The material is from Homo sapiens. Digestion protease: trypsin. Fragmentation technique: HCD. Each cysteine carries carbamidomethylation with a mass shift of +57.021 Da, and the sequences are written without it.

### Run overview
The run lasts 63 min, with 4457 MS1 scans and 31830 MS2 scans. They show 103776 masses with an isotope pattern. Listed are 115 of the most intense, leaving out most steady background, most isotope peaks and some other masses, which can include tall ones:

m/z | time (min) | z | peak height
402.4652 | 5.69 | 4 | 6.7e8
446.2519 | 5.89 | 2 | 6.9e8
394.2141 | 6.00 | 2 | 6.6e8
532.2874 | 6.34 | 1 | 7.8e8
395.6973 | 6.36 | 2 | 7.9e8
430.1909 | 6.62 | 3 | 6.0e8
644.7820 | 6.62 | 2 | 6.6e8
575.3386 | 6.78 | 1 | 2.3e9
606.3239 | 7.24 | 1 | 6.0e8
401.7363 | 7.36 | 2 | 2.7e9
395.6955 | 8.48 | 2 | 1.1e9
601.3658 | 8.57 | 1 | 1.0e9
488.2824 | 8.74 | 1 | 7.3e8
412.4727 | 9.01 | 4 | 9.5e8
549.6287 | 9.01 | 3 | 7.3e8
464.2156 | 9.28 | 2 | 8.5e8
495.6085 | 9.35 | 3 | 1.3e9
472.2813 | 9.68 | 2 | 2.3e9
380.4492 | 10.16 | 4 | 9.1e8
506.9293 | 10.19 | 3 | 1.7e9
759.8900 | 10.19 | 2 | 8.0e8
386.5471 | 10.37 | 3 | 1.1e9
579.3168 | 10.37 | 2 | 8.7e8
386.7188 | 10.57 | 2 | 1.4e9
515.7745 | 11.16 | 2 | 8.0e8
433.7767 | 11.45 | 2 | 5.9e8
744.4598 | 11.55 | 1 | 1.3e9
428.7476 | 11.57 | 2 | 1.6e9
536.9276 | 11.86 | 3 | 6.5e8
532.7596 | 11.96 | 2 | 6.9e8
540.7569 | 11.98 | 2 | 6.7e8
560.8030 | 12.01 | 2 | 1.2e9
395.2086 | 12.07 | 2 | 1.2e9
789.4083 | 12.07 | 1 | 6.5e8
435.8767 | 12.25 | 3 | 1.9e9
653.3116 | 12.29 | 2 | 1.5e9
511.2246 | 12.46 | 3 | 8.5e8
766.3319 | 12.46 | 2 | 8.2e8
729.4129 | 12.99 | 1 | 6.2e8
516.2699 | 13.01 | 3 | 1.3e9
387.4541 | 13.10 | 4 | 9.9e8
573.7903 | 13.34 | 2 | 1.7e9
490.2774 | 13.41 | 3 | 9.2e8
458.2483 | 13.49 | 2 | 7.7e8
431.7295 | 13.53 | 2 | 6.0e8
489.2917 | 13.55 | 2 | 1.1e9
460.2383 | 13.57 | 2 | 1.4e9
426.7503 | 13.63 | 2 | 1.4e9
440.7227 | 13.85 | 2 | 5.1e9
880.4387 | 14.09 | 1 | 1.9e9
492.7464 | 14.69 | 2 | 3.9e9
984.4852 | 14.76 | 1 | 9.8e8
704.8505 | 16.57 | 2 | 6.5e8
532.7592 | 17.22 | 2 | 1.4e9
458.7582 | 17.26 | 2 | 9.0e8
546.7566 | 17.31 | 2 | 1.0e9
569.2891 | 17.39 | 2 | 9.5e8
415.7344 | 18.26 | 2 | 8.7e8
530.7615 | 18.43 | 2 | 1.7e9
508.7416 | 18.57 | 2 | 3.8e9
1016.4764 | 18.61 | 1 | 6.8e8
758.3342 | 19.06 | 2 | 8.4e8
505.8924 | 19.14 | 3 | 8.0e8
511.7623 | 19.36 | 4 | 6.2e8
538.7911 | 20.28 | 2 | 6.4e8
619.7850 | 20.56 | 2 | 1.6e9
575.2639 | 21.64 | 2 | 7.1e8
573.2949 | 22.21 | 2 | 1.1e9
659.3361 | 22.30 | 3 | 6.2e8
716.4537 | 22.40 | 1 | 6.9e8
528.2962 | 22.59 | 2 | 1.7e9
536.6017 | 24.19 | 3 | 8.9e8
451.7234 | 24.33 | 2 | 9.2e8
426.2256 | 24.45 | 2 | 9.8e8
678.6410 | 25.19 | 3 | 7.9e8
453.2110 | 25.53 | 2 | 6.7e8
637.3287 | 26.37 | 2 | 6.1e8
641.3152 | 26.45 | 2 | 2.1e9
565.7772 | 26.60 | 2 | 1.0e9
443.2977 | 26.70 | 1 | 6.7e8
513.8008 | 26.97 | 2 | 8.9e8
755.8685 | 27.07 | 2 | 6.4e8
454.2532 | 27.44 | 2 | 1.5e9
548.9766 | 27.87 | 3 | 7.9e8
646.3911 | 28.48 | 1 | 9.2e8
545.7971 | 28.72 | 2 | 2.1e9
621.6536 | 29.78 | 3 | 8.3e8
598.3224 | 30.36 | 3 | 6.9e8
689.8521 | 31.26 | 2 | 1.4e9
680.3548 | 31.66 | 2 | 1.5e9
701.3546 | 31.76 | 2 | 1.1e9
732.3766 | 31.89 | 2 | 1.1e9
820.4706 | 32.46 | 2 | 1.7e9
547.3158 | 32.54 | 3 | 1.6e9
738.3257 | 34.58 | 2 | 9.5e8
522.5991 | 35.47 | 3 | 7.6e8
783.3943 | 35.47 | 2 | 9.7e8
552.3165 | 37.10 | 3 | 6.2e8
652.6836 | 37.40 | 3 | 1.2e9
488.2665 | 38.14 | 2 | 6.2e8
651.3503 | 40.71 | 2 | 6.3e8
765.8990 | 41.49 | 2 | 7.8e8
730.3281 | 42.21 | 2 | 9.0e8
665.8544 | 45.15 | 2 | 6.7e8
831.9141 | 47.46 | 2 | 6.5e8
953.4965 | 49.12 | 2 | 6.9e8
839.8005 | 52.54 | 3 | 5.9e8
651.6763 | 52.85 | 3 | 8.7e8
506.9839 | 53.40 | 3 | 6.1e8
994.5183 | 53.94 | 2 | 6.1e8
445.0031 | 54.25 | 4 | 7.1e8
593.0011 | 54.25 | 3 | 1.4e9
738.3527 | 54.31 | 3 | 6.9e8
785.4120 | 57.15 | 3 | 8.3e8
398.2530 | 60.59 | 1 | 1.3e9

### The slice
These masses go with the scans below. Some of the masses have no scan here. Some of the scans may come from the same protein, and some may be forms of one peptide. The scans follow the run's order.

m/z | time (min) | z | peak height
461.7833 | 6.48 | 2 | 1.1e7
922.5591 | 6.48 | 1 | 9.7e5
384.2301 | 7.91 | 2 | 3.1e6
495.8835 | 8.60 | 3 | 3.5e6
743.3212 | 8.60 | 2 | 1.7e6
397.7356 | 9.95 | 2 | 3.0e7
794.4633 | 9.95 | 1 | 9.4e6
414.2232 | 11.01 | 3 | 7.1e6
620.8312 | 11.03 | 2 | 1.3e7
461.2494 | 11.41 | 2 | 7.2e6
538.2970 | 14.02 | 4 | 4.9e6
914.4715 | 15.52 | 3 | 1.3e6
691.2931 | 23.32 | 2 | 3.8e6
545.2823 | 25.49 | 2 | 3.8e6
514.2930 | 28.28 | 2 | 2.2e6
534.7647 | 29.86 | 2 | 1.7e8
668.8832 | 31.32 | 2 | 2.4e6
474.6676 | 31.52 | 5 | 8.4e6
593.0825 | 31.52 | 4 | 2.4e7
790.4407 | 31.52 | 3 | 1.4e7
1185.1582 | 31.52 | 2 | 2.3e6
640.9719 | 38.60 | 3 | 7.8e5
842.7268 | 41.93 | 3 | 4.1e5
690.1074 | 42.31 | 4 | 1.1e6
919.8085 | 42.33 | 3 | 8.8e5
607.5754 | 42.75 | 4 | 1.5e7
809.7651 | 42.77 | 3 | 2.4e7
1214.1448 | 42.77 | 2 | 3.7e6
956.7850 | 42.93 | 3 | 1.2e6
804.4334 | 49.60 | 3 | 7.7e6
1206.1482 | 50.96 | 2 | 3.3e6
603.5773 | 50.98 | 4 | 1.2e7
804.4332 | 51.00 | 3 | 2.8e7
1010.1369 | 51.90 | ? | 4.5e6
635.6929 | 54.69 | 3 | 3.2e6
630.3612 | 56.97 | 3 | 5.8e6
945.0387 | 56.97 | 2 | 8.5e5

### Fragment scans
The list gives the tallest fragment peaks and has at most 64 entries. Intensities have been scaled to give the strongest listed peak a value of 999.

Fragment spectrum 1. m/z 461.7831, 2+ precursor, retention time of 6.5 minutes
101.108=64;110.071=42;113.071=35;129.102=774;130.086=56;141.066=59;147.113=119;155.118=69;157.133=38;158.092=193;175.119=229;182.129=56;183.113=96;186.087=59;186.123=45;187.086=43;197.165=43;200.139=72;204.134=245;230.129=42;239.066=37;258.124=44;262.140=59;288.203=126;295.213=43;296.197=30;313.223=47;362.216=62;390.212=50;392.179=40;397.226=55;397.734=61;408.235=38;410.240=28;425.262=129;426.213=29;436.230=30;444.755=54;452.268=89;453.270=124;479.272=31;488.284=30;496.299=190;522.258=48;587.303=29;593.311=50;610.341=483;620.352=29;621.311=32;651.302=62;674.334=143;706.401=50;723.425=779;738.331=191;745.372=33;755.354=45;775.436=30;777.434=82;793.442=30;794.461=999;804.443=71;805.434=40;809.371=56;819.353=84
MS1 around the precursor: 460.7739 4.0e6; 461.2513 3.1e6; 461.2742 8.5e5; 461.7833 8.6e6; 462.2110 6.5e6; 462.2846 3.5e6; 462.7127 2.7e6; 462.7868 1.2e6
Fragment annotation: 175.12 (y1); 288.20 (y2); 425.26 (y3); 496.30 (y4); 610.34 (y5); 723.43 (y6); 362.22 (y6²⁺); 794.46 (y7); 397.73 (y7²⁺); 200.14 (b2); 313.22 (b3); 158.09 (y1-NH3); 408.24 (y3-NH3); 479.27 (y4-NH3); 593.31 (y5-NH3); 706.40 (y6-NH3); 777.43 (y7-NH3); 182.13 (b2-H2O); 183.11 (b2-NH3); 295.21 (b3-H2O); 296.20 (b3-NH3); 410.24 (b4-NH3); 101.11 (a1); 453.27 (prec-NH3²⁺); 186.09 (internal NA); 436.23 (internal LNAH); 110.07 (imm(H))
Putative peptide: KALNAHLR
Estimated confidence: 0.99
Source protein: Probable D-lactate dehydrogenase, mitochondrial (LDHD, Q86WU2)

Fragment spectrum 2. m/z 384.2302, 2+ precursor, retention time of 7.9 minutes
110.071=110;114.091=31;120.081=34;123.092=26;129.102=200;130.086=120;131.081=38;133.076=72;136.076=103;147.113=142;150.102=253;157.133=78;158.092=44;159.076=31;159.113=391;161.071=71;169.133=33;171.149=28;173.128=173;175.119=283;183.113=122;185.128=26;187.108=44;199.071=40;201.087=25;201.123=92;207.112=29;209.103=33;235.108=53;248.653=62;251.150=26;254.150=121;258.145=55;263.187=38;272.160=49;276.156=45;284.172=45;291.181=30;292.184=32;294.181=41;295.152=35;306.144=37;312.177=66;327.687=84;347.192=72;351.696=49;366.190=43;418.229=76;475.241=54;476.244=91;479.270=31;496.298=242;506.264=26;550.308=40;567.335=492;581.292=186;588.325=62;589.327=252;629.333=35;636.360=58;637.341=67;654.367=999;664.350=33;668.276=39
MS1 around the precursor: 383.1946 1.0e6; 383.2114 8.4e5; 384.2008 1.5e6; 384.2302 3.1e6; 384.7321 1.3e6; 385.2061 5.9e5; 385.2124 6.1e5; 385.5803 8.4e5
Fragment annotation: 175.12 (y1); 312.18 (y2); 496.30 (y4); 248.65 (y4²⁺); 567.34 (y5); 284.17 (y5²⁺); 654.37 (y6); 327.69 (y6²⁺); 201.12 (b2); 272.16 (b3); 158.09 (y1-NH3); 295.15 (y2-NH3); 366.19 (y3-NH3); 479.27 (y4-NH3); 550.31 (y5-NH3); 636.36 (y6-H2O); 637.34 (y6-NH3); 183.11 (b2-H2O); 254.15 (b3-H2O); 173.13 (a2); 131.08 (internal SA-CO); 157.13 (internal AI-CO); 159.08 (internal SA); 185.13 (internal AI); 209.10 (internal AH); 110.07 (imm(H))
Putative peptide: ISAIAHR
Estimated confidence: 0.99
Source protein: Glycerophosphodiester phosphodiesterase 1 (GDE1, Q9NZC3)

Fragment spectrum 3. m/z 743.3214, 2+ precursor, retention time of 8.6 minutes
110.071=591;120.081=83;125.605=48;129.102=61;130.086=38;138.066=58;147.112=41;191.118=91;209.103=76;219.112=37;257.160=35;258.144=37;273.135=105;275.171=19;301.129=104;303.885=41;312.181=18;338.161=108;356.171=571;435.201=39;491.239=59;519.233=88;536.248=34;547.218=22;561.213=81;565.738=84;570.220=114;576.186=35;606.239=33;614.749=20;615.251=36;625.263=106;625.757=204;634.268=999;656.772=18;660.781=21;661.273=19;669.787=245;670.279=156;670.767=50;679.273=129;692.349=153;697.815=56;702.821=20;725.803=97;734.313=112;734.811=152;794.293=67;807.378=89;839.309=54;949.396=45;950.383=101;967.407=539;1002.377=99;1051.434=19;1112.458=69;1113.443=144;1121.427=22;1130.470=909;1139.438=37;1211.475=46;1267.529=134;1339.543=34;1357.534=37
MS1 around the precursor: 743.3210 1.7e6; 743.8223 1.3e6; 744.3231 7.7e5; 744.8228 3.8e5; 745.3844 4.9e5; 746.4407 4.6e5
Fragment annotation: 147.11 (y1); 275.17 (y2); 435.20 (y3); 536.25 (y4); 692.35 (y5); 807.38 (y6); 967.41 (y7); 1130.47 (y8); 565.74 (y8²⁺); 1267.53 (y9); 634.27 (y9²⁺); 669.79 (y10²⁺); 219.11 (b2); 356.17 (b3); 519.23 (b4); 794.29 (b6); 1051.43 (b8); 1211.48 (b9); 606.24 (b9²⁺); 129.10 (y1-H2O); 130.09 (y1-NH3); 257.16 (y2-H2O); 258.14 (y2-NH3); 949.40 (y7-H2O); 1112.46 (y8-H2O); 1113.44 (y8-NH3); 625.26 (y9-H2O²⁺); 625.76 (y9-NH3²⁺); 660.78 (y10-H2O²⁺); 338.16 (b3-H2O); 191.12 (a2); 491.24 (a4); 734.31 (prec-H2O²⁺); 734.81 (prec-NH3²⁺); 209.10 (internal AH); 273.14 (internal HY-CO); 301.13 (internal HY); 576.19 (internal HYCD); 110.07 (imm(H)); 120.08 (imm(F))
Putative peptide: FAHYCDRTCQK
Estimated confidence: 0.99
Source protein: Histone-lysine N-methyltransferase SMYD1 (SMYD1, Q8NB12)

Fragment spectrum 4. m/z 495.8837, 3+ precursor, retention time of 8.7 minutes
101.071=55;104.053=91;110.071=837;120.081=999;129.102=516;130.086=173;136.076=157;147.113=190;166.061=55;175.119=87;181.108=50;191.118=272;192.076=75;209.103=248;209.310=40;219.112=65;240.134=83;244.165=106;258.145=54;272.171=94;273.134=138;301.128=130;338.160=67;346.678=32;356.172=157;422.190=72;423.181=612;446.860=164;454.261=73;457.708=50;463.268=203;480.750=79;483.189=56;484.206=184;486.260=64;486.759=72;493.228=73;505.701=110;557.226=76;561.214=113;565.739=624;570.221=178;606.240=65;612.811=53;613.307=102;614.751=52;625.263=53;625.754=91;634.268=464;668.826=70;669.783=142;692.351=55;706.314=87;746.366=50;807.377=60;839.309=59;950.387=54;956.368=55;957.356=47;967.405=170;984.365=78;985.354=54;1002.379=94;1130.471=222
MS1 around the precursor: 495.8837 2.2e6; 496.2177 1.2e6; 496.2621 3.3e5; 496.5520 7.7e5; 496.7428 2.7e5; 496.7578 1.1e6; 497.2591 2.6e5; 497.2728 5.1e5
The same neutral mass as scan 3, at another charge and at about the same time. The peaks in common include scan 3's y1, y5, y6, y7, y8, y8²⁺, y9²⁺ and y10²⁺.
Fragment annotation: 147.11 (y1); 692.35 (y5); 346.68 (y5²⁺); 807.38 (y6); 967.41 (y7); 484.21 (y7²⁺); 1130.47 (y8); 565.74 (y8²⁺); 634.27 (y9²⁺); 423.18 (y9³⁺); 669.78 (y10²⁺); 446.86 (y10³⁺); 219.11 (b2); 356.17 (b3); 950.39 (b7); 606.24 (b9²⁺); 129.10 (y1-H2O); 130.09 (y1-NH3); 258.15 (y2-NH3); 557.23 (y8-NH3²⁺); 625.26 (y9-H2O²⁺); 625.75 (y9-NH3²⁺); 338.16 (b3-H2O); 191.12 (a2); 181.11 (internal AH-CO); 209.10 (internal AH); 273.13 (internal HY-CO); 301.13 (internal HY); 101.07 (imm(Q)); 110.07 (imm(H)); 120.08 (imm(F)); 136.08 (imm(Y))
Putative peptide: FAHYCDRTCQK
Estimated confidence: 0.99
Source protein: Histone-lysine N-methyltransferase SMYD1 (SMYD1, Q8NB12)

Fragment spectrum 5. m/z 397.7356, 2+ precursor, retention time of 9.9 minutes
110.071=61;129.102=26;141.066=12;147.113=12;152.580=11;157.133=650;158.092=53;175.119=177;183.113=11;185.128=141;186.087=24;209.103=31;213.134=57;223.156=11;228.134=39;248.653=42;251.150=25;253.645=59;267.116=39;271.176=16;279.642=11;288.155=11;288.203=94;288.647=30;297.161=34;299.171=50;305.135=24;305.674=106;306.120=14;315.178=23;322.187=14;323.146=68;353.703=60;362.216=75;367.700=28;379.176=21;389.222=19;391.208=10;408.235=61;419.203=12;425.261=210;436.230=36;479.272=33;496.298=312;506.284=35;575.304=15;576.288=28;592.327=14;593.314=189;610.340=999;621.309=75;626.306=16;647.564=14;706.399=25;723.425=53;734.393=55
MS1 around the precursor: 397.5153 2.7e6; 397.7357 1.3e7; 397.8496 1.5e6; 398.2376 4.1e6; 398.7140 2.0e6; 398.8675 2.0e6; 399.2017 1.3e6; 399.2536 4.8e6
Relative to scan 1, the neutral mass is about 128.10 Da lighter. Recurring here: that scan's y1, y2, y3, y4, y5, y6 and y6²⁺. Shifted by that mass: scan 1's b3 to 185.13 (b2 here).
Fragment annotation: 175.12 (y1); 288.20 (y2); 425.26 (y3); 496.30 (y4); 248.65 (y4²⁺); 610.34 (y5); 305.67 (y5²⁺); 723.43 (y6); 362.22 (y6²⁺); 185.13 (b2); 299.17 (b3); 158.09 (y1-NH3); 408.24 (y3-NH3); 479.27 (y4-NH3); 593.31 (y5-NH3); 297.16 (y5-NH3²⁺); 706.40 (y6-NH3); 353.70 (y6-NH3²⁺); 157.13 (a2); 271.18 (a3); 389.22 (prec-NH3²⁺); 186.09 (internal NA); 209.10 (internal AH); 223.16 (internal HL-CO); 228.13 (internal LN); 251.15 (internal HL); 322.19 (internal AHL); 323.15 (internal NAH); 436.23 (internal LNAH); 110.07 (imm(H))
Putative peptide: ALNAHLR
Estimated confidence: 0.99
Source protein: Probable D-lactate dehydrogenase, mitochondrial (LDHD, Q86WU2)

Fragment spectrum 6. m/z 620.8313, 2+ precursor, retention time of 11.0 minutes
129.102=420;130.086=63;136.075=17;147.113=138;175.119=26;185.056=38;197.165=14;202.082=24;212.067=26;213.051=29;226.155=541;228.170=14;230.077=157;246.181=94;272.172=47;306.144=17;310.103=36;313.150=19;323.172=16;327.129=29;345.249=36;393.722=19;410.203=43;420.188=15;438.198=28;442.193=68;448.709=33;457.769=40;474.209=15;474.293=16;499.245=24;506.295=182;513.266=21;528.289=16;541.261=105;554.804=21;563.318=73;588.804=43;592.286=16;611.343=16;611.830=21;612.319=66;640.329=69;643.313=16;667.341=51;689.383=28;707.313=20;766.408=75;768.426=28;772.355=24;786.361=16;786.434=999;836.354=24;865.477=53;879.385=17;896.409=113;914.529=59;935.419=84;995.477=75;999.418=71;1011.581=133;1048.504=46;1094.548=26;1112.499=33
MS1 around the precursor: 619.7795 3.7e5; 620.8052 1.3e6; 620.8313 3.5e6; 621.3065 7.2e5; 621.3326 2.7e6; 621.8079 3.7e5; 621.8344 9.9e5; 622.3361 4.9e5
Fragment annotation: 147.11 (y1); 246.18 (y2); 345.25 (y3); 474.29 (y4); 689.38 (y6); 786.43 (y7); 393.72 (y7²⁺); 914.53 (y8); 457.77 (y8²⁺); 1011.58 (y9); 506.30 (y9²⁺); 563.32 (y10²⁺); 230.08 (b2); 327.13 (b3); 896.41 (b8); 448.71 (b8²⁺); 995.48 (b9); 1094.55 (b10); 129.10 (y1-H2O); 130.09 (y1-NH3); 228.17 (y2-H2O); 768.43 (y7-H2O); 554.80 (y10-NH3²⁺); 212.07 (b2-H2O); 213.05 (b2-NH3); 310.10 (b3-NH3); 438.20 (b4-NH3); 879.39 (b8-NH3); 202.08 (a2); 611.83 (prec-H2O²⁺); 612.32 (prec-NH3²⁺); 226.16 (internal PK); 313.15 (internal PSQ); 442.19 (internal PSQE); 541.26 (internal PSQEV); 640.33 (internal PSQEVV); 667.34 (internal PKPSQE)
Putative peptide: DNPKPSQEVVK
Estimated confidence: 0.99
Source protein: Histone-lysine N-methyltransferase SMYD1 (SMYD1, Q8NB12)

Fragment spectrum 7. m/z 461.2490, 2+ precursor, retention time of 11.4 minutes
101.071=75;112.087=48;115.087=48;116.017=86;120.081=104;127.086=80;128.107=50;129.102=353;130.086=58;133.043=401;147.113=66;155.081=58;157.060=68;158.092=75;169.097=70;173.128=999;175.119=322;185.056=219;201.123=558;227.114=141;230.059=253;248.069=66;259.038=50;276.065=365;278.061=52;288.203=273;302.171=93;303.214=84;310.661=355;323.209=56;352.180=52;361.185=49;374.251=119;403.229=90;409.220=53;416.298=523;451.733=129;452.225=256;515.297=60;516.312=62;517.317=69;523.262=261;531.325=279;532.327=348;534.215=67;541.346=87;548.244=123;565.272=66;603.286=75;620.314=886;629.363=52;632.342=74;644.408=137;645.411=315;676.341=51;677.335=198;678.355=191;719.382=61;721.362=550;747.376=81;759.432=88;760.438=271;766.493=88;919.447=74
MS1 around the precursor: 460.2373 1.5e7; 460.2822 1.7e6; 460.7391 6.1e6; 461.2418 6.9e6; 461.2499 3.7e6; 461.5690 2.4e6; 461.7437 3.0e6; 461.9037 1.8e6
Fragment annotation: 175.12 (y1); 565.27 (y4); 678.36 (y5); 676.34 (b5); 747.38 (b6); 158.09 (y1-NH3); 548.24 (y4-NH3); 409.22 (y6-NH3²⁺); 227.11 (b2-NH3); 719.38 (a6); 112.09 (imm(R-NH3))
Putative peptide: SRLW[+31.9898]TAR
Estimated confidence: 0.40
Source protein: Probable D-lactate dehydrogenase, mitochondrial (LDHD, Q86WU2), if the peptide is right

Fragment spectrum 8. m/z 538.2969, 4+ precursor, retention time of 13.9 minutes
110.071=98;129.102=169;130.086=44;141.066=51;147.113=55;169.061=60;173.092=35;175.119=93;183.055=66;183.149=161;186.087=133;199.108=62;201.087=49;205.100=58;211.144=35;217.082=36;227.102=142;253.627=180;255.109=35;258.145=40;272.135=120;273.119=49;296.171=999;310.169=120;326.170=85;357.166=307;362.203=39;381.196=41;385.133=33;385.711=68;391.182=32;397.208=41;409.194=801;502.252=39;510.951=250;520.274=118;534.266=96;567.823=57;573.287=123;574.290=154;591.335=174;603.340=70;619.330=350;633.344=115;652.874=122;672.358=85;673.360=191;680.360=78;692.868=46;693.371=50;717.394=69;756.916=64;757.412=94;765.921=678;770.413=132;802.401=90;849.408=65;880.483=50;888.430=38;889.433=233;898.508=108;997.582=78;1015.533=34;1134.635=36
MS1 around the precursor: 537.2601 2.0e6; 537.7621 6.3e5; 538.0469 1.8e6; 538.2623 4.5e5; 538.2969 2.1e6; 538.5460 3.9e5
Fragment annotation: 147.11 (y1); 362.20 (y3); 520.27 (y5); 770.41 (y7); 385.71 (y7²⁺); 898.51 (y8); 997.58 (y9); 1134.64 (y10); 567.82 (y10²⁺); 603.34 (y11²⁺); 652.87 (y12²⁺); 717.39 (y13²⁺); 765.92 (y14²⁺); 510.95 (y14³⁺); 272.14 (b2); 409.19 (b3); 205.10 (b3²⁺); 253.63 (b4²⁺); 619.33 (b5); 310.17 (b5²⁺); 1015.53 (b9); 129.10 (y1-H2O); 130.09 (y1-NH3); 258.15 (y2-NH3); 173.09 (y3-NH3²⁺); 756.92 (y14-H2O²⁺); 757.41 (y14-NH3²⁺); 255.11 (b2-NH3); 391.18 (b3-H2O); 381.20 (a3); 591.34 (a5); 183.15 (internal PL-CO); 199.11 (internal PE-CO); 211.14 (internal PL); 227.10 (internal PE); 326.17 (internal PEV); 397.21 (internal PEVA); 534.27 (internal PEVAH); 110.07 (imm(H))
Putative peptide: RDHPLPEVAHVKHLSASQK picked at isotope +1
Estimated confidence: 0.99
Source protein: Cytochrome c oxidase subunit 4 isoform 1, mitochondrial (COX4I1, P13073)

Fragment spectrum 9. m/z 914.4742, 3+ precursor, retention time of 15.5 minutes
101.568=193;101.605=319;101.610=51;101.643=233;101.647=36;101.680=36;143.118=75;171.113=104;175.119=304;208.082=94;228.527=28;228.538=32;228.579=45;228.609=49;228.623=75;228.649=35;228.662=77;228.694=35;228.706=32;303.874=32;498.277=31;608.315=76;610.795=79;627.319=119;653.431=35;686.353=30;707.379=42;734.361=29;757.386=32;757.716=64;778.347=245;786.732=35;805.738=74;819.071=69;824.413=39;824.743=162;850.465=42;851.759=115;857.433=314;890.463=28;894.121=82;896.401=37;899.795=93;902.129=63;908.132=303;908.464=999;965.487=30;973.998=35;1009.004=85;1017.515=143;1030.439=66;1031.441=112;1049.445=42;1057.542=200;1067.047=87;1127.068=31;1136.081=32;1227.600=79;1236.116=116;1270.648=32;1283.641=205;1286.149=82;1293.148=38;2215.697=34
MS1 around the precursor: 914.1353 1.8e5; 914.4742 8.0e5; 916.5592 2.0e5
Fragment annotation: 175.12 (y1); 498.28 (y4); 627.32 (y5); 610.80 (y10²⁺); 974.00 (y17²⁺); 1017.52 (y18²⁺); 1067.05 (y19²⁺); 1236.12 (y23²⁺); 824.41 (y23³⁺); 857.43 (y24³⁺); 890.46 (y25³⁺); 171.11 (b2); 608.32 (b7); 707.38 (b8); 1057.54 (b21²⁺); 1283.64 (b25²⁺); 965.49 (y17-NH3²⁺); 1009.00 (y18-NH3²⁺); 1127.07 (y20-NH3²⁺); 1227.60 (y23-NH3²⁺); 143.12 (a2); 908.13 (prec-H2O³⁺); 908.46 (prec-NH3³⁺); 824.74 (y23³⁺+i)
Putative peptide: AVVGGSHVSTAAVVREQHGRDESVHR picked at isotope +1
Estimated confidence: 0.90
Source protein: Probable D-lactate dehydrogenase, mitochondrial (LDHD, Q86WU2)

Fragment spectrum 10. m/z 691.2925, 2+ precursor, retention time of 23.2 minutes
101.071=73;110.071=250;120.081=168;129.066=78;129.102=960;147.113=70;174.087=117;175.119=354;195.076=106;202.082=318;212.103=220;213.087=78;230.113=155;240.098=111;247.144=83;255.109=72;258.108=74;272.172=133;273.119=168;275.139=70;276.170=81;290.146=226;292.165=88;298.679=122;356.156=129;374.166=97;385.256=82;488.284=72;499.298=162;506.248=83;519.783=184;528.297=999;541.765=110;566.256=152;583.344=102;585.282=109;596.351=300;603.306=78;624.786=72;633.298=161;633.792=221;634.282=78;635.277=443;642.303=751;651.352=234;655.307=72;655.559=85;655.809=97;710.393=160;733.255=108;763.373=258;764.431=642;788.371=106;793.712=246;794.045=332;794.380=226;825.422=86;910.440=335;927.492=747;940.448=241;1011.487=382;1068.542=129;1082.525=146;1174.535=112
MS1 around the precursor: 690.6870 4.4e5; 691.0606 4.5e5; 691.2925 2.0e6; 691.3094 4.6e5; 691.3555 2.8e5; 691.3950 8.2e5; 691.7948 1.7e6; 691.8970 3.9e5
Fragment annotation: none made
Putative peptide: not identified

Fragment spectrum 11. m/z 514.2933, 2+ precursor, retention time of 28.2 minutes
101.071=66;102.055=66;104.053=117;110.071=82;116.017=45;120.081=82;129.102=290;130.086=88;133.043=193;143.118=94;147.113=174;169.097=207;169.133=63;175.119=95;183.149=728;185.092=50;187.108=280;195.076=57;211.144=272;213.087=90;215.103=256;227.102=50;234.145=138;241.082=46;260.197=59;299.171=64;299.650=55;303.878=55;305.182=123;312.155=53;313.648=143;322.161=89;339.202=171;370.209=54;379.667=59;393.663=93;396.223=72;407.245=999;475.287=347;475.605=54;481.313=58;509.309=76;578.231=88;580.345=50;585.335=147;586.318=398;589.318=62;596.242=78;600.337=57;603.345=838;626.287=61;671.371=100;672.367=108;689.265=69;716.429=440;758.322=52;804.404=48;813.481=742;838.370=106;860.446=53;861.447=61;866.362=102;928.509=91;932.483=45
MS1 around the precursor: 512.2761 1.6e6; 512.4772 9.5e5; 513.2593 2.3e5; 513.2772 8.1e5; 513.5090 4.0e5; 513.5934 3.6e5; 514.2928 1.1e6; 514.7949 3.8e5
Fragment annotation: 147.11 (y1); 234.15 (y2); 305.18 (y3); 475.29 (y5); 603.35 (y6); 716.43 (y7); 813.48 (y8); 407.25 (y8²⁺); 928.51 (y9); 215.10 (b2); 312.16 (b3); 129.10 (y1-H2O); 130.09 (y1-NH3); 585.34 (y6-H2O); 586.32 (y6-NH3); 187.11 (a2); 183.15 (internal PI-CO); 185.09 (internal N[+0.9840]P-CO); 211.14 (internal PI); 213.09 (internal N[+0.9840]P); 299.17 (internal IQG); 339.20 (internal PIQ); 370.21 (internal QGLA); 396.22 (internal PIQG); 509.31 (internal PIQGL); 580.35 (internal PIQGLA); 101.07 (imm(Q))
Putative peptide: VN[+0.9840]PIQGLASK
Estimated confidence: 0.99
Source protein: Cytochrome c oxidase subunit 4 isoform 1, mitochondrial (COX4I1, P13073)

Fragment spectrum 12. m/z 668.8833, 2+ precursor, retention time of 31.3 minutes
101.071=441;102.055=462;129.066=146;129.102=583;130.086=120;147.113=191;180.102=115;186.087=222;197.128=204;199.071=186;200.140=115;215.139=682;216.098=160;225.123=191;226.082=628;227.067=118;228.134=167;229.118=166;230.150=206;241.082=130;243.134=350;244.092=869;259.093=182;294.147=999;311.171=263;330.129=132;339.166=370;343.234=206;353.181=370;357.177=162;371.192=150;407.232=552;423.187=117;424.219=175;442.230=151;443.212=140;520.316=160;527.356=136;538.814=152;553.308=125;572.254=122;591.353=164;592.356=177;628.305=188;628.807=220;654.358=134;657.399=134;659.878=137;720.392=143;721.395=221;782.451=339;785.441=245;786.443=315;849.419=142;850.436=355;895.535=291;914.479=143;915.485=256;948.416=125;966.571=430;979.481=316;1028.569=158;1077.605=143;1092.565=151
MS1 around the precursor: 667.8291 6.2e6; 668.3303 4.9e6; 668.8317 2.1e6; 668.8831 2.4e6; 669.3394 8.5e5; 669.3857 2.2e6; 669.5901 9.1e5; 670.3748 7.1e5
Fragment annotation: 553.31 (y5); 654.36 (y6); 782.45 (y7); 895.54 (y8); 966.57 (y9); 243.13 (b2); 371.19 (b3); 442.23 (b4); 228.13 (y2-H2O); 229.12 (y2-NH3); 1077.61 (y10-NH3); 538.81 (y10-H2O²⁺); 225.12 (b2-H2O); 353.18 (b3-H2O); 424.22 (b4-H2O); 102.06 (a1); 215.14 (a2); 659.88 (prec-H2O²⁺); 343.23 (internal LKT); 101.07 (imm(Q))
Putative peptide: ELQALKTHLGQV
Estimated confidence: 0.99
Source protein: Serine dehydratase-like (SDSL, Q96GA7)
Probably co-isolated: ENLEEEAIIM[+15.9949]K [z=2] - 147.11 (y1); 244.09 (b2); 294.15 (y2); 357.18 (b3); 407.23 (y3); 520.32 (y4); 591.35 (y5); 720.39 (y6)

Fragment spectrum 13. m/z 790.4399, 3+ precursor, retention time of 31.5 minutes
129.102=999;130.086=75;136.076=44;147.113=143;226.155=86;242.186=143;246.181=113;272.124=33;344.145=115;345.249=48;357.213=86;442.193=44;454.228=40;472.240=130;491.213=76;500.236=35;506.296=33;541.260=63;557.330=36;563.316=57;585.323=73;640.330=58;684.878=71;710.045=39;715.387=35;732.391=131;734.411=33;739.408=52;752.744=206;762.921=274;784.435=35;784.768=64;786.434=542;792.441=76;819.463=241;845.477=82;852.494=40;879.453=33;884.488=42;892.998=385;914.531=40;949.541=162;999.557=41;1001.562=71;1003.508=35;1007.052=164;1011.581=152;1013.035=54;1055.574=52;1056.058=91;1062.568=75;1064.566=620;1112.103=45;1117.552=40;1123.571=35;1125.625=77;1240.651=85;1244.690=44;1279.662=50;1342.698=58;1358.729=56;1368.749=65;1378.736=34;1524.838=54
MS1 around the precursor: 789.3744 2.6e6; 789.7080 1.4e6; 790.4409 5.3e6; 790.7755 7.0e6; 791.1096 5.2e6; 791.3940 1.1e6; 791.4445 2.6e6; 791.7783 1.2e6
Compared with scan 6, this peptide measures about 1128.65 Da heavier. The peaks in common include scan 6's y1, y2, y3, y7, y8, y9, y9²⁺ and y10²⁺. Shifted by that mass, divided by the ion's charge: scan 6's b2 to 1358.73 (b12 here), b8²⁺ to 1013.04 (b18²⁺ here).
Fragment annotation: 147.11 (y1); 246.18 (y2); 345.25 (y3); 786.43 (y7); 914.53 (y8); 1011.58 (y9); 506.30 (y9²⁺); 1125.63 (y10); 563.32 (y10²⁺); 1240.65 (y11); 1368.75 (y12); 684.88 (y12²⁺); 734.41 (y13²⁺); 1524.84 (y14); 762.92 (y14²⁺); 819.46 (y15²⁺); 893.00 (y16²⁺); 949.54 (y17²⁺); 1007.05 (y18²⁺); 1064.57 (y19²⁺); 710.05 (y19³⁺); 752.74 (y20³⁺); 242.19 (b2); 357.21 (b3); 472.24 (b4); 585.32 (b5); 732.39 (b6); 845.48 (b7); 1001.56 (b9); 1244.69 (b11); 1358.73 (b12); 792.44 (b14²⁺); 884.49 (b16²⁺); 1013.04 (b18²⁺); 1062.57 (b19²⁺); 1112.10 (b20²⁺); 129.10 (y1-H2O); 130.09 (y1-NH3); 1056.06 (y19-NH3²⁺); 454.23 (b4-H2O); 557.33 (a5); 784.44 (prec-H2O³⁺); 784.77 (prec-NH3³⁺); 226.16 (internal PK); 344.15 (internal DDL); 442.19 (internal PSQE); 491.21 (internal DDLF); 541.26 (internal PSQEV); 640.33 (internal PSQEVV)
Putative peptide: LKDDLFLGVKDNPKPSQEVVK
Estimated confidence: 0.99
Source protein: Histone-lysine N-methyltransferase SMYD1 (SMYD1, Q8NB12)

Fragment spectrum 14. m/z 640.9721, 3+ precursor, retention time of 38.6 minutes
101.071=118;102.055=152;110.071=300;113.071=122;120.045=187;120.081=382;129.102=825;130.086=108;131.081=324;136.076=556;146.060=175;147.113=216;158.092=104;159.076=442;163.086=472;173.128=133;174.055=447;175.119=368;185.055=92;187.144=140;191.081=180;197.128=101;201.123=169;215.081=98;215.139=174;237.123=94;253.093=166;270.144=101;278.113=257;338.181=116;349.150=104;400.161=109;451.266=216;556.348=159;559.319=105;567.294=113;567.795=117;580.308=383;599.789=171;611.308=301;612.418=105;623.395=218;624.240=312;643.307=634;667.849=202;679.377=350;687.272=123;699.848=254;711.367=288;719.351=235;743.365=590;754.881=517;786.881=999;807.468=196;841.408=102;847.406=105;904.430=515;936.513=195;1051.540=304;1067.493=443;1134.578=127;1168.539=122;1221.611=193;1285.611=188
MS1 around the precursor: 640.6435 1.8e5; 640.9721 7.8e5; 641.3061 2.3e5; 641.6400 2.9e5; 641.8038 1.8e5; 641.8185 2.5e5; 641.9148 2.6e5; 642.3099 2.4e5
Fragment annotation: 175.12 (y1); 338.18 (y2); 451.27 (y3); 580.31 (y4); 679.38 (y5); 807.47 (y6); 936.51 (y7); 1051.54 (y8); 599.79 (y9²⁺); 1285.61 (y10); 643.31 (y10²⁺); 699.85 (y11²⁺); 743.37 (y12²⁺); 786.88 (y13²⁺); 159.08 (b2); 349.15 (b3); 158.09 (y1-NH3); 1134.58 (y9-CH4SO); 567.80 (y9-CH4SO²⁺); 1221.61 (y10-CH4SO); 611.31 (y10-CH4SO²⁺); 667.85 (y11-CH4SO²⁺); 711.37 (y12-CH4SO²⁺); 754.88 (y13-CH4SO²⁺); 131.08 (a2); 173.13 (internal SL-CO); 201.12 (internal SL); 278.11 (internal SW[+3.9949]); 102.06 (imm(E)); 136.08 (imm(Y))
Putative peptide: ASW[+3.9949]SSLSM[+15.9949]DEKVELYR
Estimated confidence: 0.90
Source protein: Cytochrome c oxidase subunit 4 isoform 1, mitochondrial (COX4I1, P13073)

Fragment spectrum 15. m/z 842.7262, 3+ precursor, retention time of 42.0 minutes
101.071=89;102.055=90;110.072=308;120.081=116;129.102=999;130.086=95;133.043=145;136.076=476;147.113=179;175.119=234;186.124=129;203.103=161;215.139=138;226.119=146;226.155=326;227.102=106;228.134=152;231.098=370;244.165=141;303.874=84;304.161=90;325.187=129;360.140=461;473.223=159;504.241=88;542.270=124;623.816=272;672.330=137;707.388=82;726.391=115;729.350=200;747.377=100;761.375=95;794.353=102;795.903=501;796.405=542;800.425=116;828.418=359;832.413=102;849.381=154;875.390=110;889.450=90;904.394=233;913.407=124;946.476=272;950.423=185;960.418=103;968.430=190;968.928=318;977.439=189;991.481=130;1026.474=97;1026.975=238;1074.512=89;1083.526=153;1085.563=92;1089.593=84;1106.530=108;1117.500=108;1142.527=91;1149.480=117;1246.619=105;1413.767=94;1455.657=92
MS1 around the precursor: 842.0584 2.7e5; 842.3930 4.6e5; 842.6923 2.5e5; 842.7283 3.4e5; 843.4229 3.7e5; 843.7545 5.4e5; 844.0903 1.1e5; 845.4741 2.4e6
Fragment annotation: 175.12 (y1); 304.16 (y2); 504.24 (y4); 761.38 (y6); 832.41 (y7); 849.38 (y15²⁺); 913.41 (y16²⁺); 977.44 (y17²⁺); 1026.98 (y18²⁺); 1083.53 (y19²⁺); 231.10 (b2); 360.14 (b3); 473.22 (b4); 828.42 (b7); 904.39 (y16-H2O²⁺); 968.43 (y17-H2O²⁺); 968.93 (y17-NH3²⁺); 1074.51 (y19-H2O²⁺); 203.10 (a2); 101.07 (imm(Q)); 102.06 (imm(E)); 120.08 (imm(F))
Putative peptide: TEEIVQQN[+0.9840]GASDFSWAKEAEER picked at isotope +1
Estimated confidence: 0.75
Could also be: TEEIVQQNGASDFSWAKEAEER picked at isotope +2, 0.10
Source protein: Probable D-lactate dehydrogenase, mitochondrial (LDHD, Q86WU2)

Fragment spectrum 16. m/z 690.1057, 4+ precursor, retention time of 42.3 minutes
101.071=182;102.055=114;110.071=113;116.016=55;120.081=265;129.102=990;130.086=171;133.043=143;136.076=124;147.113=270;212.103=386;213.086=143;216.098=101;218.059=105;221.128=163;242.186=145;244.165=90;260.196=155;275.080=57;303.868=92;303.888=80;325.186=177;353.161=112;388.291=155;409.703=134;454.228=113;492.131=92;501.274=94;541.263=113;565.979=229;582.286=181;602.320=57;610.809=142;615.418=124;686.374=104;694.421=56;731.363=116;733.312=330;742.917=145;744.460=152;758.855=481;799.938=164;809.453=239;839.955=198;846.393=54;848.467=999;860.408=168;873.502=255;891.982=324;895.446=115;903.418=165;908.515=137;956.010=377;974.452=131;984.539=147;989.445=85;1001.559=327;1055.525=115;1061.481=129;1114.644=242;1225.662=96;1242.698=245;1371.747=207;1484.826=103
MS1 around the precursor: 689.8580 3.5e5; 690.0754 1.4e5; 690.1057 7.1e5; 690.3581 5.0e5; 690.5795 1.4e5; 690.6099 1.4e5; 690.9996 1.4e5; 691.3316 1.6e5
Fragment annotation: 147.11 (y1); 260.20 (y2); 388.29 (y3); 615.42 (y5); 744.46 (y6); 873.50 (y7); 1001.56 (y8); 1114.64 (y9); 1242.70 (y10); 1371.75 (y11); 686.37 (y11²⁺); 1484.83 (y12); 742.92 (y12²⁺); 799.94 (y13²⁺); 848.47 (y14²⁺); 565.98 (y14³⁺); 891.98 (y15²⁺); 956.01 (y17²⁺); 242.19 (b2); 733.31 (b6); 846.39 (b7); 903.42 (b8); 974.45 (b9); 1061.48 (b10); 129.10 (y1-H2O); 130.09 (y1-NH3); 984.54 (y8-NH3); 839.96 (y14-NH3²⁺); 212.10 (internal PN); 216.10 (internal GAS); 218.06 (internal CG); 275.08 (internal NC); 325.19 (internal PNL); 454.23 (internal PNLE); 492.13 (internal NCGC); 582.29 (internal PNLEQ); 101.07 (imm(Q)); 102.06 (imm(E)); 133.04 (imm(C(cam)))
Putative peptide: LKNCGCLGASPNLEQLQEENLKLK picked at isotope +1
Estimated confidence: 0.99
Source protein: Arginine--tRNA ligase, cytoplasmic (RARS1, P54136)

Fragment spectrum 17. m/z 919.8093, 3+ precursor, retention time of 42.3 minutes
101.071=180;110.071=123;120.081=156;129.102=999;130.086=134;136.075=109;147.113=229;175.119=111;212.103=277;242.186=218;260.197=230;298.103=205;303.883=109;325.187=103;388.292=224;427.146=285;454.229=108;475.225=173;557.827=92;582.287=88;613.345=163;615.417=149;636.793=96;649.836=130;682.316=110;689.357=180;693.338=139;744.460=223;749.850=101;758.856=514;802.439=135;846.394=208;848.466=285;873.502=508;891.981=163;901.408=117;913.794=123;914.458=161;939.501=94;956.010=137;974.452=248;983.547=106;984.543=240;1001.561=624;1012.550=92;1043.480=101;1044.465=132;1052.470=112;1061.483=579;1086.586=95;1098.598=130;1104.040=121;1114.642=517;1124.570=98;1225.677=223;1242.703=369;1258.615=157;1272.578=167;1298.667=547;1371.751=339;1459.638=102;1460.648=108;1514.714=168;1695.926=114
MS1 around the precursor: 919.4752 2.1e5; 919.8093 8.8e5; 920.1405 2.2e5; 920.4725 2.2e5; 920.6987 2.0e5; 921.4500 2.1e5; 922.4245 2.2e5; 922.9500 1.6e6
Fragment annotation: 147.11 (y1); 260.20 (y2); 388.29 (y3); 615.42 (y5); 744.46 (y6); 873.50 (y7); 1001.56 (y8); 1114.64 (y9); 557.83 (y9²⁺); 1242.70 (y10); 1371.75 (y11); 1695.93 (y14); 848.47 (y14²⁺); 891.98 (y15²⁺); 956.01 (y17²⁺); 1012.55 (y18²⁺); 242.19 (b2); 846.39 (b7); 974.45 (b9); 1061.48 (b10); 1272.58 (b12); 636.79 (b12²⁺); 693.34 (b13²⁺); 1514.71 (b14); 129.10 (y1-H2O); 130.09 (y1-NH3); 983.55 (y8-H2O); 984.54 (y8-NH3); 1225.68 (y10-NH3); 613.35 (y10-NH3²⁺); 1043.48 (b10-H2O); 1044.47 (b10-NH3); 913.79 (prec-NH3³⁺); 212.10 (internal PN); 325.19 (internal PNL); 454.23 (internal PNLE); 582.29 (internal PNLEQ); 101.07 (imm(Q))
Putative peptide: LKNCGCLGASPNLEQLQEENLKLK picked at isotope +1
Estimated confidence: 0.99
Source protein: Arginine--tRNA ligase, cytoplasmic (RARS1, P54136)

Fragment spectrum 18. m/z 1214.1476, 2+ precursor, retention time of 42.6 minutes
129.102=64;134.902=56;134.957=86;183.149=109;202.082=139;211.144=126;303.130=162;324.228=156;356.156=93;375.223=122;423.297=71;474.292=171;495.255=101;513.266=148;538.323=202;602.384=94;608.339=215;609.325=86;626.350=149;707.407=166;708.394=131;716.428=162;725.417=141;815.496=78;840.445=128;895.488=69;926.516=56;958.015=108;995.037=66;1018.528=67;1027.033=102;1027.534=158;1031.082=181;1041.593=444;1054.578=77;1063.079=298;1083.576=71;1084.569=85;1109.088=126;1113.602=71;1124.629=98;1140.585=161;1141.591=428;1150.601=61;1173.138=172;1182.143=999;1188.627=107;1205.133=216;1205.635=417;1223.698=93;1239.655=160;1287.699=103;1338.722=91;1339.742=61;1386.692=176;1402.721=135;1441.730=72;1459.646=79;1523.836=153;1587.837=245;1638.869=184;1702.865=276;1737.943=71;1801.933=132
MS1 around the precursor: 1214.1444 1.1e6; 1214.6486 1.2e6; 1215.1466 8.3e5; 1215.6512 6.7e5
Fragment annotation: 375.22 (y3); 474.29 (y4); 602.38 (y5); 716.43 (y6); 815.50 (y7); 1041.59 (y9); 1188.63 (y10); 1287.70 (y11); 1402.72 (y12); 1587.84 (y14); 1702.87 (y15); 1801.93 (y16); 958.02 (y17²⁺); 1063.08 (y19²⁺); 1113.60 (y20²⁺); 202.08 (b2); 303.13 (b3); 513.27 (b5); 626.35 (b6); 725.42 (b7); 840.45 (b8); 1140.59 (b11); 1239.66 (b12); 1386.69 (b13); 1027.03 (b19²⁺); 1083.58 (b20²⁺); 129.10 (y1-H2O); 1124.63 (y10-CH4SO); 1223.70 (y11-CH4SO); 1338.72 (y12-CH4SO); 1523.84 (y14-CH4SO); 1638.87 (y15-CH4SO); 1737.94 (y16-CH4SO); 1031.08 (y19-CH4SO²⁺); 495.26 (b5-H2O); 608.34 (b6-H2O); 609.33 (b6-NH3); 707.41 (b7-H2O); 708.39 (b7-NH3); 1018.53 (b19-NH3²⁺); 1182.14 (prec-CH4SO²⁺); 1205.13 (prec-H2O²⁺); 1205.64 (prec-NH3²⁺); 183.15 (internal PI-CO); 211.14 (internal PI); 324.23 (internal PIL); 423.30 (internal PILV); 538.32 (internal PILVD); 1027.53 (b19²⁺+i)
Putative peptide: SNTPILVDGKDVM[+15.9949]PEVNKVLDK
Estimated confidence: 0.99
Source protein: Glucose-6-phosphate isomerase (GPI, P06744)

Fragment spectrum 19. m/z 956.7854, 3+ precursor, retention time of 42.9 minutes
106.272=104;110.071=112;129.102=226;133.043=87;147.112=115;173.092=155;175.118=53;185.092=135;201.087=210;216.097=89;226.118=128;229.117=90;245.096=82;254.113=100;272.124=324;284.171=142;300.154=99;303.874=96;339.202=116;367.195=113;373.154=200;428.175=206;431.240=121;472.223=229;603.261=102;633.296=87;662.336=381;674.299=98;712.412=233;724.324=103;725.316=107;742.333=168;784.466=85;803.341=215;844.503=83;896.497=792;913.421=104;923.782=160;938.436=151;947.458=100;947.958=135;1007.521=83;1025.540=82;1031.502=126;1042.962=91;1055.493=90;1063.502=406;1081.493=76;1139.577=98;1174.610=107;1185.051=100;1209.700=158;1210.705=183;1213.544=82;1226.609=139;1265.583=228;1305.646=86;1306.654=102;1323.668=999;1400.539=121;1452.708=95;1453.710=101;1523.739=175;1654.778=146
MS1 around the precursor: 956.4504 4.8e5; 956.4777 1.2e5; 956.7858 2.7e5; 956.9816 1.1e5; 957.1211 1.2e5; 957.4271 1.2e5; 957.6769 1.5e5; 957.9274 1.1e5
Fragment annotation: 147.11 (y1); 284.17 (y2); 431.24 (y3); 712.41 (y6); 896.50 (y8); 1025.54 (y9); 1139.58 (y10); 1226.61 (y11); 1323.67 (y12); 662.34 (y12²⁺); 1452.71 (y13); 1523.74 (y14); 1654.78 (y15); 1063.50 (y19²⁺); 1185.05 (y21²⁺); 201.09 (b2); 272.12 (b3); 742.33 (b7); 1213.54 (b11); 129.10 (y1-H2O); 1007.52 (y9-H2O); 1305.65 (y12-H2O); 1306.65 (y12-NH3); 1031.50 (y19-CH4SO²⁺); 254.11 (b3-H2O); 367.20 (b4-H2O); 724.32 (b7-H2O); 725.32 (b7-NH3); 173.09 (a2); 185.09 (internal PS); 226.12 (internal QP); 245.10 (internal PM[+15.9949]); 373.15 (internal QPM[+15.9949]); 428.18 (internal EPSN); 472.22 (internal PM[+15.9949]QV); 603.26 (internal PM[+15.9949]QVM); 674.30 (internal PM[+15.9949]QVMA); 110.07 (imm(H)); 1453.71 (y13+i)
Putative peptide: EAALNN[+0.9840]QPM[+15.9949]QVMAEPSNEPSPALFHK picked at isotope +1
Estimated confidence: 0.45
Could also be: EAALNNQ[+0.9840]PM[+15.9949]QVMAEPSNEPSPALFHK picked at isotope +1, 0.25; EAALN[+0.9840]NQPM[+15.9949]QVMAEPSNEPSPALFHK picked at isotope +1, 0.20
Source protein: Histone-lysine N-methyltransferase SMYD1 (SMYD1, Q8NB12)

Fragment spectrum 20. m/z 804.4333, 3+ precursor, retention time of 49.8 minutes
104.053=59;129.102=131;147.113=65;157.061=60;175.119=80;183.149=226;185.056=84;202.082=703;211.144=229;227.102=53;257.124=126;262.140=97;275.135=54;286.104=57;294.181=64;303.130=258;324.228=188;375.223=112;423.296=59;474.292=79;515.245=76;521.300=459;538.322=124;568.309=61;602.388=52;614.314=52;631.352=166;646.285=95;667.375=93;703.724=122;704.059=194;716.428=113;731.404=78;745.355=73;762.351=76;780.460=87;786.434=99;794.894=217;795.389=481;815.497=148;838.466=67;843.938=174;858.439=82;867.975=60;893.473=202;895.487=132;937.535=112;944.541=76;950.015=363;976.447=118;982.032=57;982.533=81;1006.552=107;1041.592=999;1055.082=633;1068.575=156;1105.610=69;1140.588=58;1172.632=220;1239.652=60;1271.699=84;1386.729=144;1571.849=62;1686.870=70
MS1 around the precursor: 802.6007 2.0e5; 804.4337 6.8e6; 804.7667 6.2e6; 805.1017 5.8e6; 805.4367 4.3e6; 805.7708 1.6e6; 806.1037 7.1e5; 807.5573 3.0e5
Compared with scan 18, the neutral mass is about 16.00 Da lighter. Shared peaks include scan 18's b11, b12, y3, y4, y5, y6, y7 and y9. Shifted by that mass: that scan's y10 to 1172.63, y11 to 1271.70, y12 to 1386.73, y14 to 1571.85, y15 to 1686.87.
Fragment annotation: 147.11 (y1); 262.14 (y2); 375.22 (y3); 474.29 (y4); 602.39 (y5); 716.43 (y6); 815.50 (y7); 944.54 (y8); 1041.59 (y9); 521.30 (y9²⁺); 1172.63 (y10); 1271.70 (y11); 1386.73 (y12); 1571.85 (y14); 786.43 (y14²⁺); 1686.87 (y15); 843.94 (y15²⁺); 893.47 (y16²⁺); 950.02 (y17²⁺); 1006.55 (y18²⁺); 1055.08 (y19²⁺); 703.72 (y19³⁺); 1105.61 (y20²⁺); 202.08 (b2); 303.13 (b3); 1140.59 (b11); 1239.65 (b12); 129.10 (y1-H2O); 185.06 (b2-NH3); 286.10 (b3-NH3); 275.14 (a3); 183.15 (internal PI-CO); 211.14 (internal PI); 227.10 (internal PE); 324.23 (internal PIL); 423.30 (internal PILV); 538.32 (internal PILVD); 568.31 (internal PEVNK); 667.38 (internal PEVNKV); 104.05 (imm(M)); 704.06 (y19³⁺+i)
Putative peptide: SNTPILVDGKDVMPEVNKVLDK
Estimated confidence: 0.99
Source protein: Glucose-6-phosphate isomerase (GPI, P06744)

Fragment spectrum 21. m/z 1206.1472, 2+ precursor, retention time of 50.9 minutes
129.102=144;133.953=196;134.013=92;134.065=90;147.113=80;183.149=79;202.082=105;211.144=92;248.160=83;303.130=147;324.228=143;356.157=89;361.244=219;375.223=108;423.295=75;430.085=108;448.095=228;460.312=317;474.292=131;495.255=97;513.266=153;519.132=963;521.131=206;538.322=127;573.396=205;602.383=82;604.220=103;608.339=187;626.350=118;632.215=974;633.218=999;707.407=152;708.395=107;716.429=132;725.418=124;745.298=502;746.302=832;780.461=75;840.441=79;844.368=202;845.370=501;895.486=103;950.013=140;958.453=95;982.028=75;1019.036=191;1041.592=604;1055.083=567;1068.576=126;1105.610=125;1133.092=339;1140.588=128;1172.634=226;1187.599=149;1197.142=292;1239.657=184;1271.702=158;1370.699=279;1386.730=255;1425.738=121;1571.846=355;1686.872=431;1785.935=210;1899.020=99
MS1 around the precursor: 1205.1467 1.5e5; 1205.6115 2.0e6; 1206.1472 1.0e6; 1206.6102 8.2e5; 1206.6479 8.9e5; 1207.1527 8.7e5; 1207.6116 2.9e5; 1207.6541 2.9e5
Same neutral mass as scan 20, in a different charge state. Shared peaks include scan 20's y10, y11, y12, y14, y15, y17²⁺, y19²⁺ and y20²⁺.
Fragment annotation: 147.11 (y1); 375.22 (y3); 474.29 (y4); 602.38 (y5); 716.43 (y6); 1041.59 (y9); 1172.63 (y10); 1271.70 (y11); 1386.73 (y12); 1571.85 (y14); 1686.87 (y15); 1785.94 (y16); 1899.02 (y17); 950.01 (y17²⁺); 1055.08 (y19²⁺); 1105.61 (y20²⁺); 202.08 (b2); 303.13 (b3); 513.27 (b5); 626.35 (b6); 725.42 (b7); 840.44 (b8); 1140.59 (b11); 1239.66 (b12); 1370.70 (b13); 1019.04 (b19²⁺); 1133.09 (b21²⁺); 129.10 (y1-H2O); 495.26 (b5-H2O); 608.34 (b6-H2O); 707.41 (b7-H2O); 708.40 (b7-NH3); 1197.14 (prec-H2O²⁺); 183.15 (internal PI-CO); 211.14 (internal PI); 324.23 (internal PIL); 423.30 (internal PILV); 538.32 (internal PILVD)
Putative peptide: SNTPILVDGKDVMPEVNKVLDK
Estimated confidence: 0.99
Source protein: Glucose-6-phosphate isomerase (GPI, P06744)

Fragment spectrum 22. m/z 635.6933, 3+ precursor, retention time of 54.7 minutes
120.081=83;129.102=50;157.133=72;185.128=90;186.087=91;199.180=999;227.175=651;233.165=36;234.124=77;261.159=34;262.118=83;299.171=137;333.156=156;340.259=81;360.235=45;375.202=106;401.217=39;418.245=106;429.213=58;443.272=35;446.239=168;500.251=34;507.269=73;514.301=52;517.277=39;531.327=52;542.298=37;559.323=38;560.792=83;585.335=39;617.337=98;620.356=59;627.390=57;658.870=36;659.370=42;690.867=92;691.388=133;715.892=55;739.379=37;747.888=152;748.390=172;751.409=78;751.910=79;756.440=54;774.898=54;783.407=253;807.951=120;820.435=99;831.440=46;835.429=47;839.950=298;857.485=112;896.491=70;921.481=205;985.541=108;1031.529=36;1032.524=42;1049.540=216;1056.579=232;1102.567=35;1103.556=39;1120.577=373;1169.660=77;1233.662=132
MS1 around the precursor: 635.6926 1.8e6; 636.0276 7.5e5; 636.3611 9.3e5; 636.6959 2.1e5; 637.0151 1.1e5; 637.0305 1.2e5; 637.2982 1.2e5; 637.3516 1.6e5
Fragment annotation: 360.24 (y3); 507.27 (y4); 620.36 (y5); 691.39 (y6); 820.44 (y7); 921.48 (y8); 1049.54 (y9); 1120.58 (y10); 560.79 (y10²⁺); 1233.66 (y11); 617.34 (y11²⁺); 690.87 (y12²⁺); 747.89 (y13²⁺); 783.41 (y14²⁺); 839.95 (y15²⁺); 896.49 (y16²⁺); 227.18 (b2); 340.26 (b3); 129.10 (y1-H2O); 443.27 (y4-CH4SO); 627.39 (y6-CH4SO); 756.44 (y7-CH4SO); 857.49 (y8-CH4SO); 985.54 (y9-CH4SO); 1031.53 (y9-H2O); 1056.58 (y10-CH4SO); 1102.57 (y10-H2O); 1103.56 (y10-NH3); 1169.66 (y11-CH4SO); 585.34 (y11-CH4SO²⁺); 658.87 (y12-CH4SO²⁺); 715.89 (y13-CH4SO²⁺); 739.38 (y13-NH3²⁺); 751.41 (y14-CH4SO²⁺); 774.90 (y14-NH3²⁺); 807.95 (y15-CH4SO²⁺); 831.44 (y15-NH3²⁺); 199.18 (a2); 157.13 (internal LA-CO); 185.13 (internal LA); 186.09 (internal AN); 233.17 (internal FL-CO); 234.12 (internal NF-CO); 261.16 (internal FL); 262.12 (internal NF); 299.17 (internal LAN); 333.16 (internal ANF); 375.20 (internal NFL); 446.24 (internal LANF); 120.08 (imm(F)); 659.37 (y12-CH4SO²⁺+i); 748.39 (y13²⁺+i); 751.91 (y14-CH4SO²⁺+i); 1032.52 (y9-H2O+i)
Putative peptide: ILLANFLAQTEALM[+15.9949]RGK
Estimated confidence: 0.99
Source protein: Glucose-6-phosphate isomerase (GPI, P06744)

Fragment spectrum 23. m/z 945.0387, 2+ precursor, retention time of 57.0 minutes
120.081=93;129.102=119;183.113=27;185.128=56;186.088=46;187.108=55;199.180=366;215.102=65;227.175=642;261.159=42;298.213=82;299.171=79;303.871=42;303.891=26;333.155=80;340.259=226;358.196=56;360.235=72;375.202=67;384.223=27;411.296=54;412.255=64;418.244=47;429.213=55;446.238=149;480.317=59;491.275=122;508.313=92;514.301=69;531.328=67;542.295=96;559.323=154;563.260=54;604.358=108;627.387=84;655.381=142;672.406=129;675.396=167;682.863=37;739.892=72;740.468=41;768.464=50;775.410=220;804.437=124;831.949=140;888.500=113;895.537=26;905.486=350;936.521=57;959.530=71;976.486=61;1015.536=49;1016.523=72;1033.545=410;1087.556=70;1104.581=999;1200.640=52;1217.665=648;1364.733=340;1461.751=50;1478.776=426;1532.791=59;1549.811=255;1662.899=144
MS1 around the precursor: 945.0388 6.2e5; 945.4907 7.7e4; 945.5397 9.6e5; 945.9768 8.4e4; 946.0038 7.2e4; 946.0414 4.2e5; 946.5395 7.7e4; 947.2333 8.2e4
Against scan 22, the neutral mass is about 16.00 Da lighter. Recurring here: scan 22's b2, b3 and y3. Moved by the same mass: that scan's y4 to 491.28, y5 to 604.36, y6 to 675.40, y7 to 804.44, y8 to 905.49.
Fragment annotation: 360.24 (y3); 491.28 (y4); 604.36 (y5); 675.40 (y6); 804.44 (y7); 905.49 (y8); 1033.55 (y9); 1104.58 (y10); 1217.67 (y11); 1364.73 (y12); 1478.78 (y13); 739.89 (y13²⁺); 1549.81 (y14); 775.41 (y14²⁺); 1662.90 (y15); 831.95 (y15²⁺); 888.50 (y16²⁺); 227.18 (b2); 340.26 (b3); 411.30 (b4); 672.41 (b6); 129.10 (y1-H2O); 187.11 (y2-NH3); 1015.54 (y9-H2O); 1016.52 (y9-NH3); 1087.56 (y10-NH3); 1200.64 (y11-NH3); 1461.75 (y13-NH3); 1532.79 (y14-NH3); 508.31 (b5-NH3); 655.38 (b6-NH3); 768.46 (b7-NH3); 199.18 (a2); 936.52 (prec-NH3²⁺); 185.13 (internal LA); 186.09 (internal AN); 261.16 (internal FL); 298.21 (internal LLA); 299.17 (internal LAN); 333.16 (internal ANF); 375.20 (internal NFL); 412.26 (internal LLAN); 446.24 (internal LANF); 120.08 (imm(F))
Putative peptide: ILLANFLAQTEALMRGK
Estimated confidence: 0.99
Source protein: Glucose-6-phosphate isomerase (GPI, P06744)

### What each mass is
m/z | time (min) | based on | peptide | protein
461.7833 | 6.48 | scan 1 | KALNAHLR | LDHD
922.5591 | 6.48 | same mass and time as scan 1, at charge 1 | KALNAHLR | LDHD
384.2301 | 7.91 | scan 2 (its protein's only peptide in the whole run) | ISAIAHR | GDE1 (rests on one peptide)
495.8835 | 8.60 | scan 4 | FAHYCDRTCQK | SMYD1
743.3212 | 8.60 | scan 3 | FAHYCDRTCQK | SMYD1
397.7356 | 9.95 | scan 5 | ALNAHLR | LDHD
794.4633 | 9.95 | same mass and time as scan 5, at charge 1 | ALNAHLR | LDHD
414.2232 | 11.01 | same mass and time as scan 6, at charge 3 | DNPKPSQEVVK | SMYD1
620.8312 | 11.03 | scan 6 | DNPKPSQEVVK | SMYD1
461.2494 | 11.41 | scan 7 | SRLW[+31.9898]TAR (only a guess) | LDHD, if the peptide is right
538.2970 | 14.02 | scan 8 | RDHPLPEVAHVKHLSASQK picked at isotope +1 | COX4I1
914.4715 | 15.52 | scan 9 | AVVGGSHVSTAAVVREQHGRDESVHR picked at isotope +1 | LDHD
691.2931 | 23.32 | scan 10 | no label | -
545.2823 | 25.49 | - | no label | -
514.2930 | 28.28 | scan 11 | VN[+0.9840]PIQGLASK | COX4I1
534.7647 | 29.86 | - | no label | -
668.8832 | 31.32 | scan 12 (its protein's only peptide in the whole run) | ELQALKTHLGQV | SDSL (rests on one peptide)
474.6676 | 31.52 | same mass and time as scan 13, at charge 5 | LKDDLFLGVKDNPKPSQEVVK | SMYD1
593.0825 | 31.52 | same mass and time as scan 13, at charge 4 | LKDDLFLGVKDNPKPSQEVVK | SMYD1
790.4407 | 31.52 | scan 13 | LKDDLFLGVKDNPKPSQEVVK | SMYD1
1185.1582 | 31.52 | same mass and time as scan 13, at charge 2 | LKDDLFLGVKDNPKPSQEVVK | SMYD1
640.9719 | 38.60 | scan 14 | ASW[+3.9949]SSLSM[+15.9949]DEKVELYR | COX4I1
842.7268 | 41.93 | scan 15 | TEEIVQQN[+0.9840]GASDFSWAKEAEER picked at isotope +1 (uncertain) | LDHD
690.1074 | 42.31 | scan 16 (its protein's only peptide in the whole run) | LKNCGCLGASPNLEQLQEENLKLK picked at isotope +1 | RARS1 (rests on one peptide)
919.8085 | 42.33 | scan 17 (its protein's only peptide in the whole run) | LKNCGCLGASPNLEQLQEENLKLK picked at isotope +1 | RARS1 (rests on one peptide)
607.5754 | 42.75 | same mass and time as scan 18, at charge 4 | SNTPILVDGKDVM[+15.9949]PEVNKVLDK | GPI
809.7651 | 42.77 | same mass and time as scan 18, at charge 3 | SNTPILVDGKDVM[+15.9949]PEVNKVLDK | GPI
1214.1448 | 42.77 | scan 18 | SNTPILVDGKDVM[+15.9949]PEVNKVLDK | GPI
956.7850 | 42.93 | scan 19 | EAALNN[+0.9840]QPM[+15.9949]QVMAEPSNEPSPALFHK picked at isotope +1 (uncertain) | SMYD1
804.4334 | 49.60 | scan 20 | SNTPILVDGKDVMPEVNKVLDK | GPI
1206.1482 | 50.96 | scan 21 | SNTPILVDGKDVMPEVNKVLDK | GPI
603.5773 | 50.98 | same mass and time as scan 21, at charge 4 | SNTPILVDGKDVMPEVNKVLDK | GPI
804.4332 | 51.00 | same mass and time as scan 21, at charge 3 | SNTPILVDGKDVMPEVNKVLDK | GPI
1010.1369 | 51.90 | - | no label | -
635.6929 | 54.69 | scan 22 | ILLANFLAQTEALM[+15.9949]RGK | GPI
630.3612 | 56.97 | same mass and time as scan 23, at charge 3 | ILLANFLAQTEALMRGK | GPI
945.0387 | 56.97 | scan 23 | ILLANFLAQTEALMRGK | GPI

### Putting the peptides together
- Scans 1, 5, 9 and 15: 4 peptides of Probable D-lactate dehydrogenase, mitochondrial (LDHD, Q86WU2). These scans cover residues 37-62, 141-148 and 342-363 of its 507 residues. Scan 7 may belong here too.
- Scans 3, 4, 6, 13 and 19: 4 peptides of Histone-lysine N-methyltransferase SMYD1 (SMYD1, Q8NB12). These scans cover residues 70-80, 283-303 and 463-488 of its 490 residues.
- Scans 8, 11 and 14: 3 peptides of Cytochrome c oxidase subunit 4 isoform 1, mitochondrial (COX4I1, P13073). These scans cover residues 42-60, 68-83 and 150-159 of its 169 residues.
- Scans 18, 20, 21, 22 and 23: 2 peptides of Glucose-6-phosphate isomerase (GPI, P06744). These scans cover residues 107-128 and 424-440 of its 558 residues.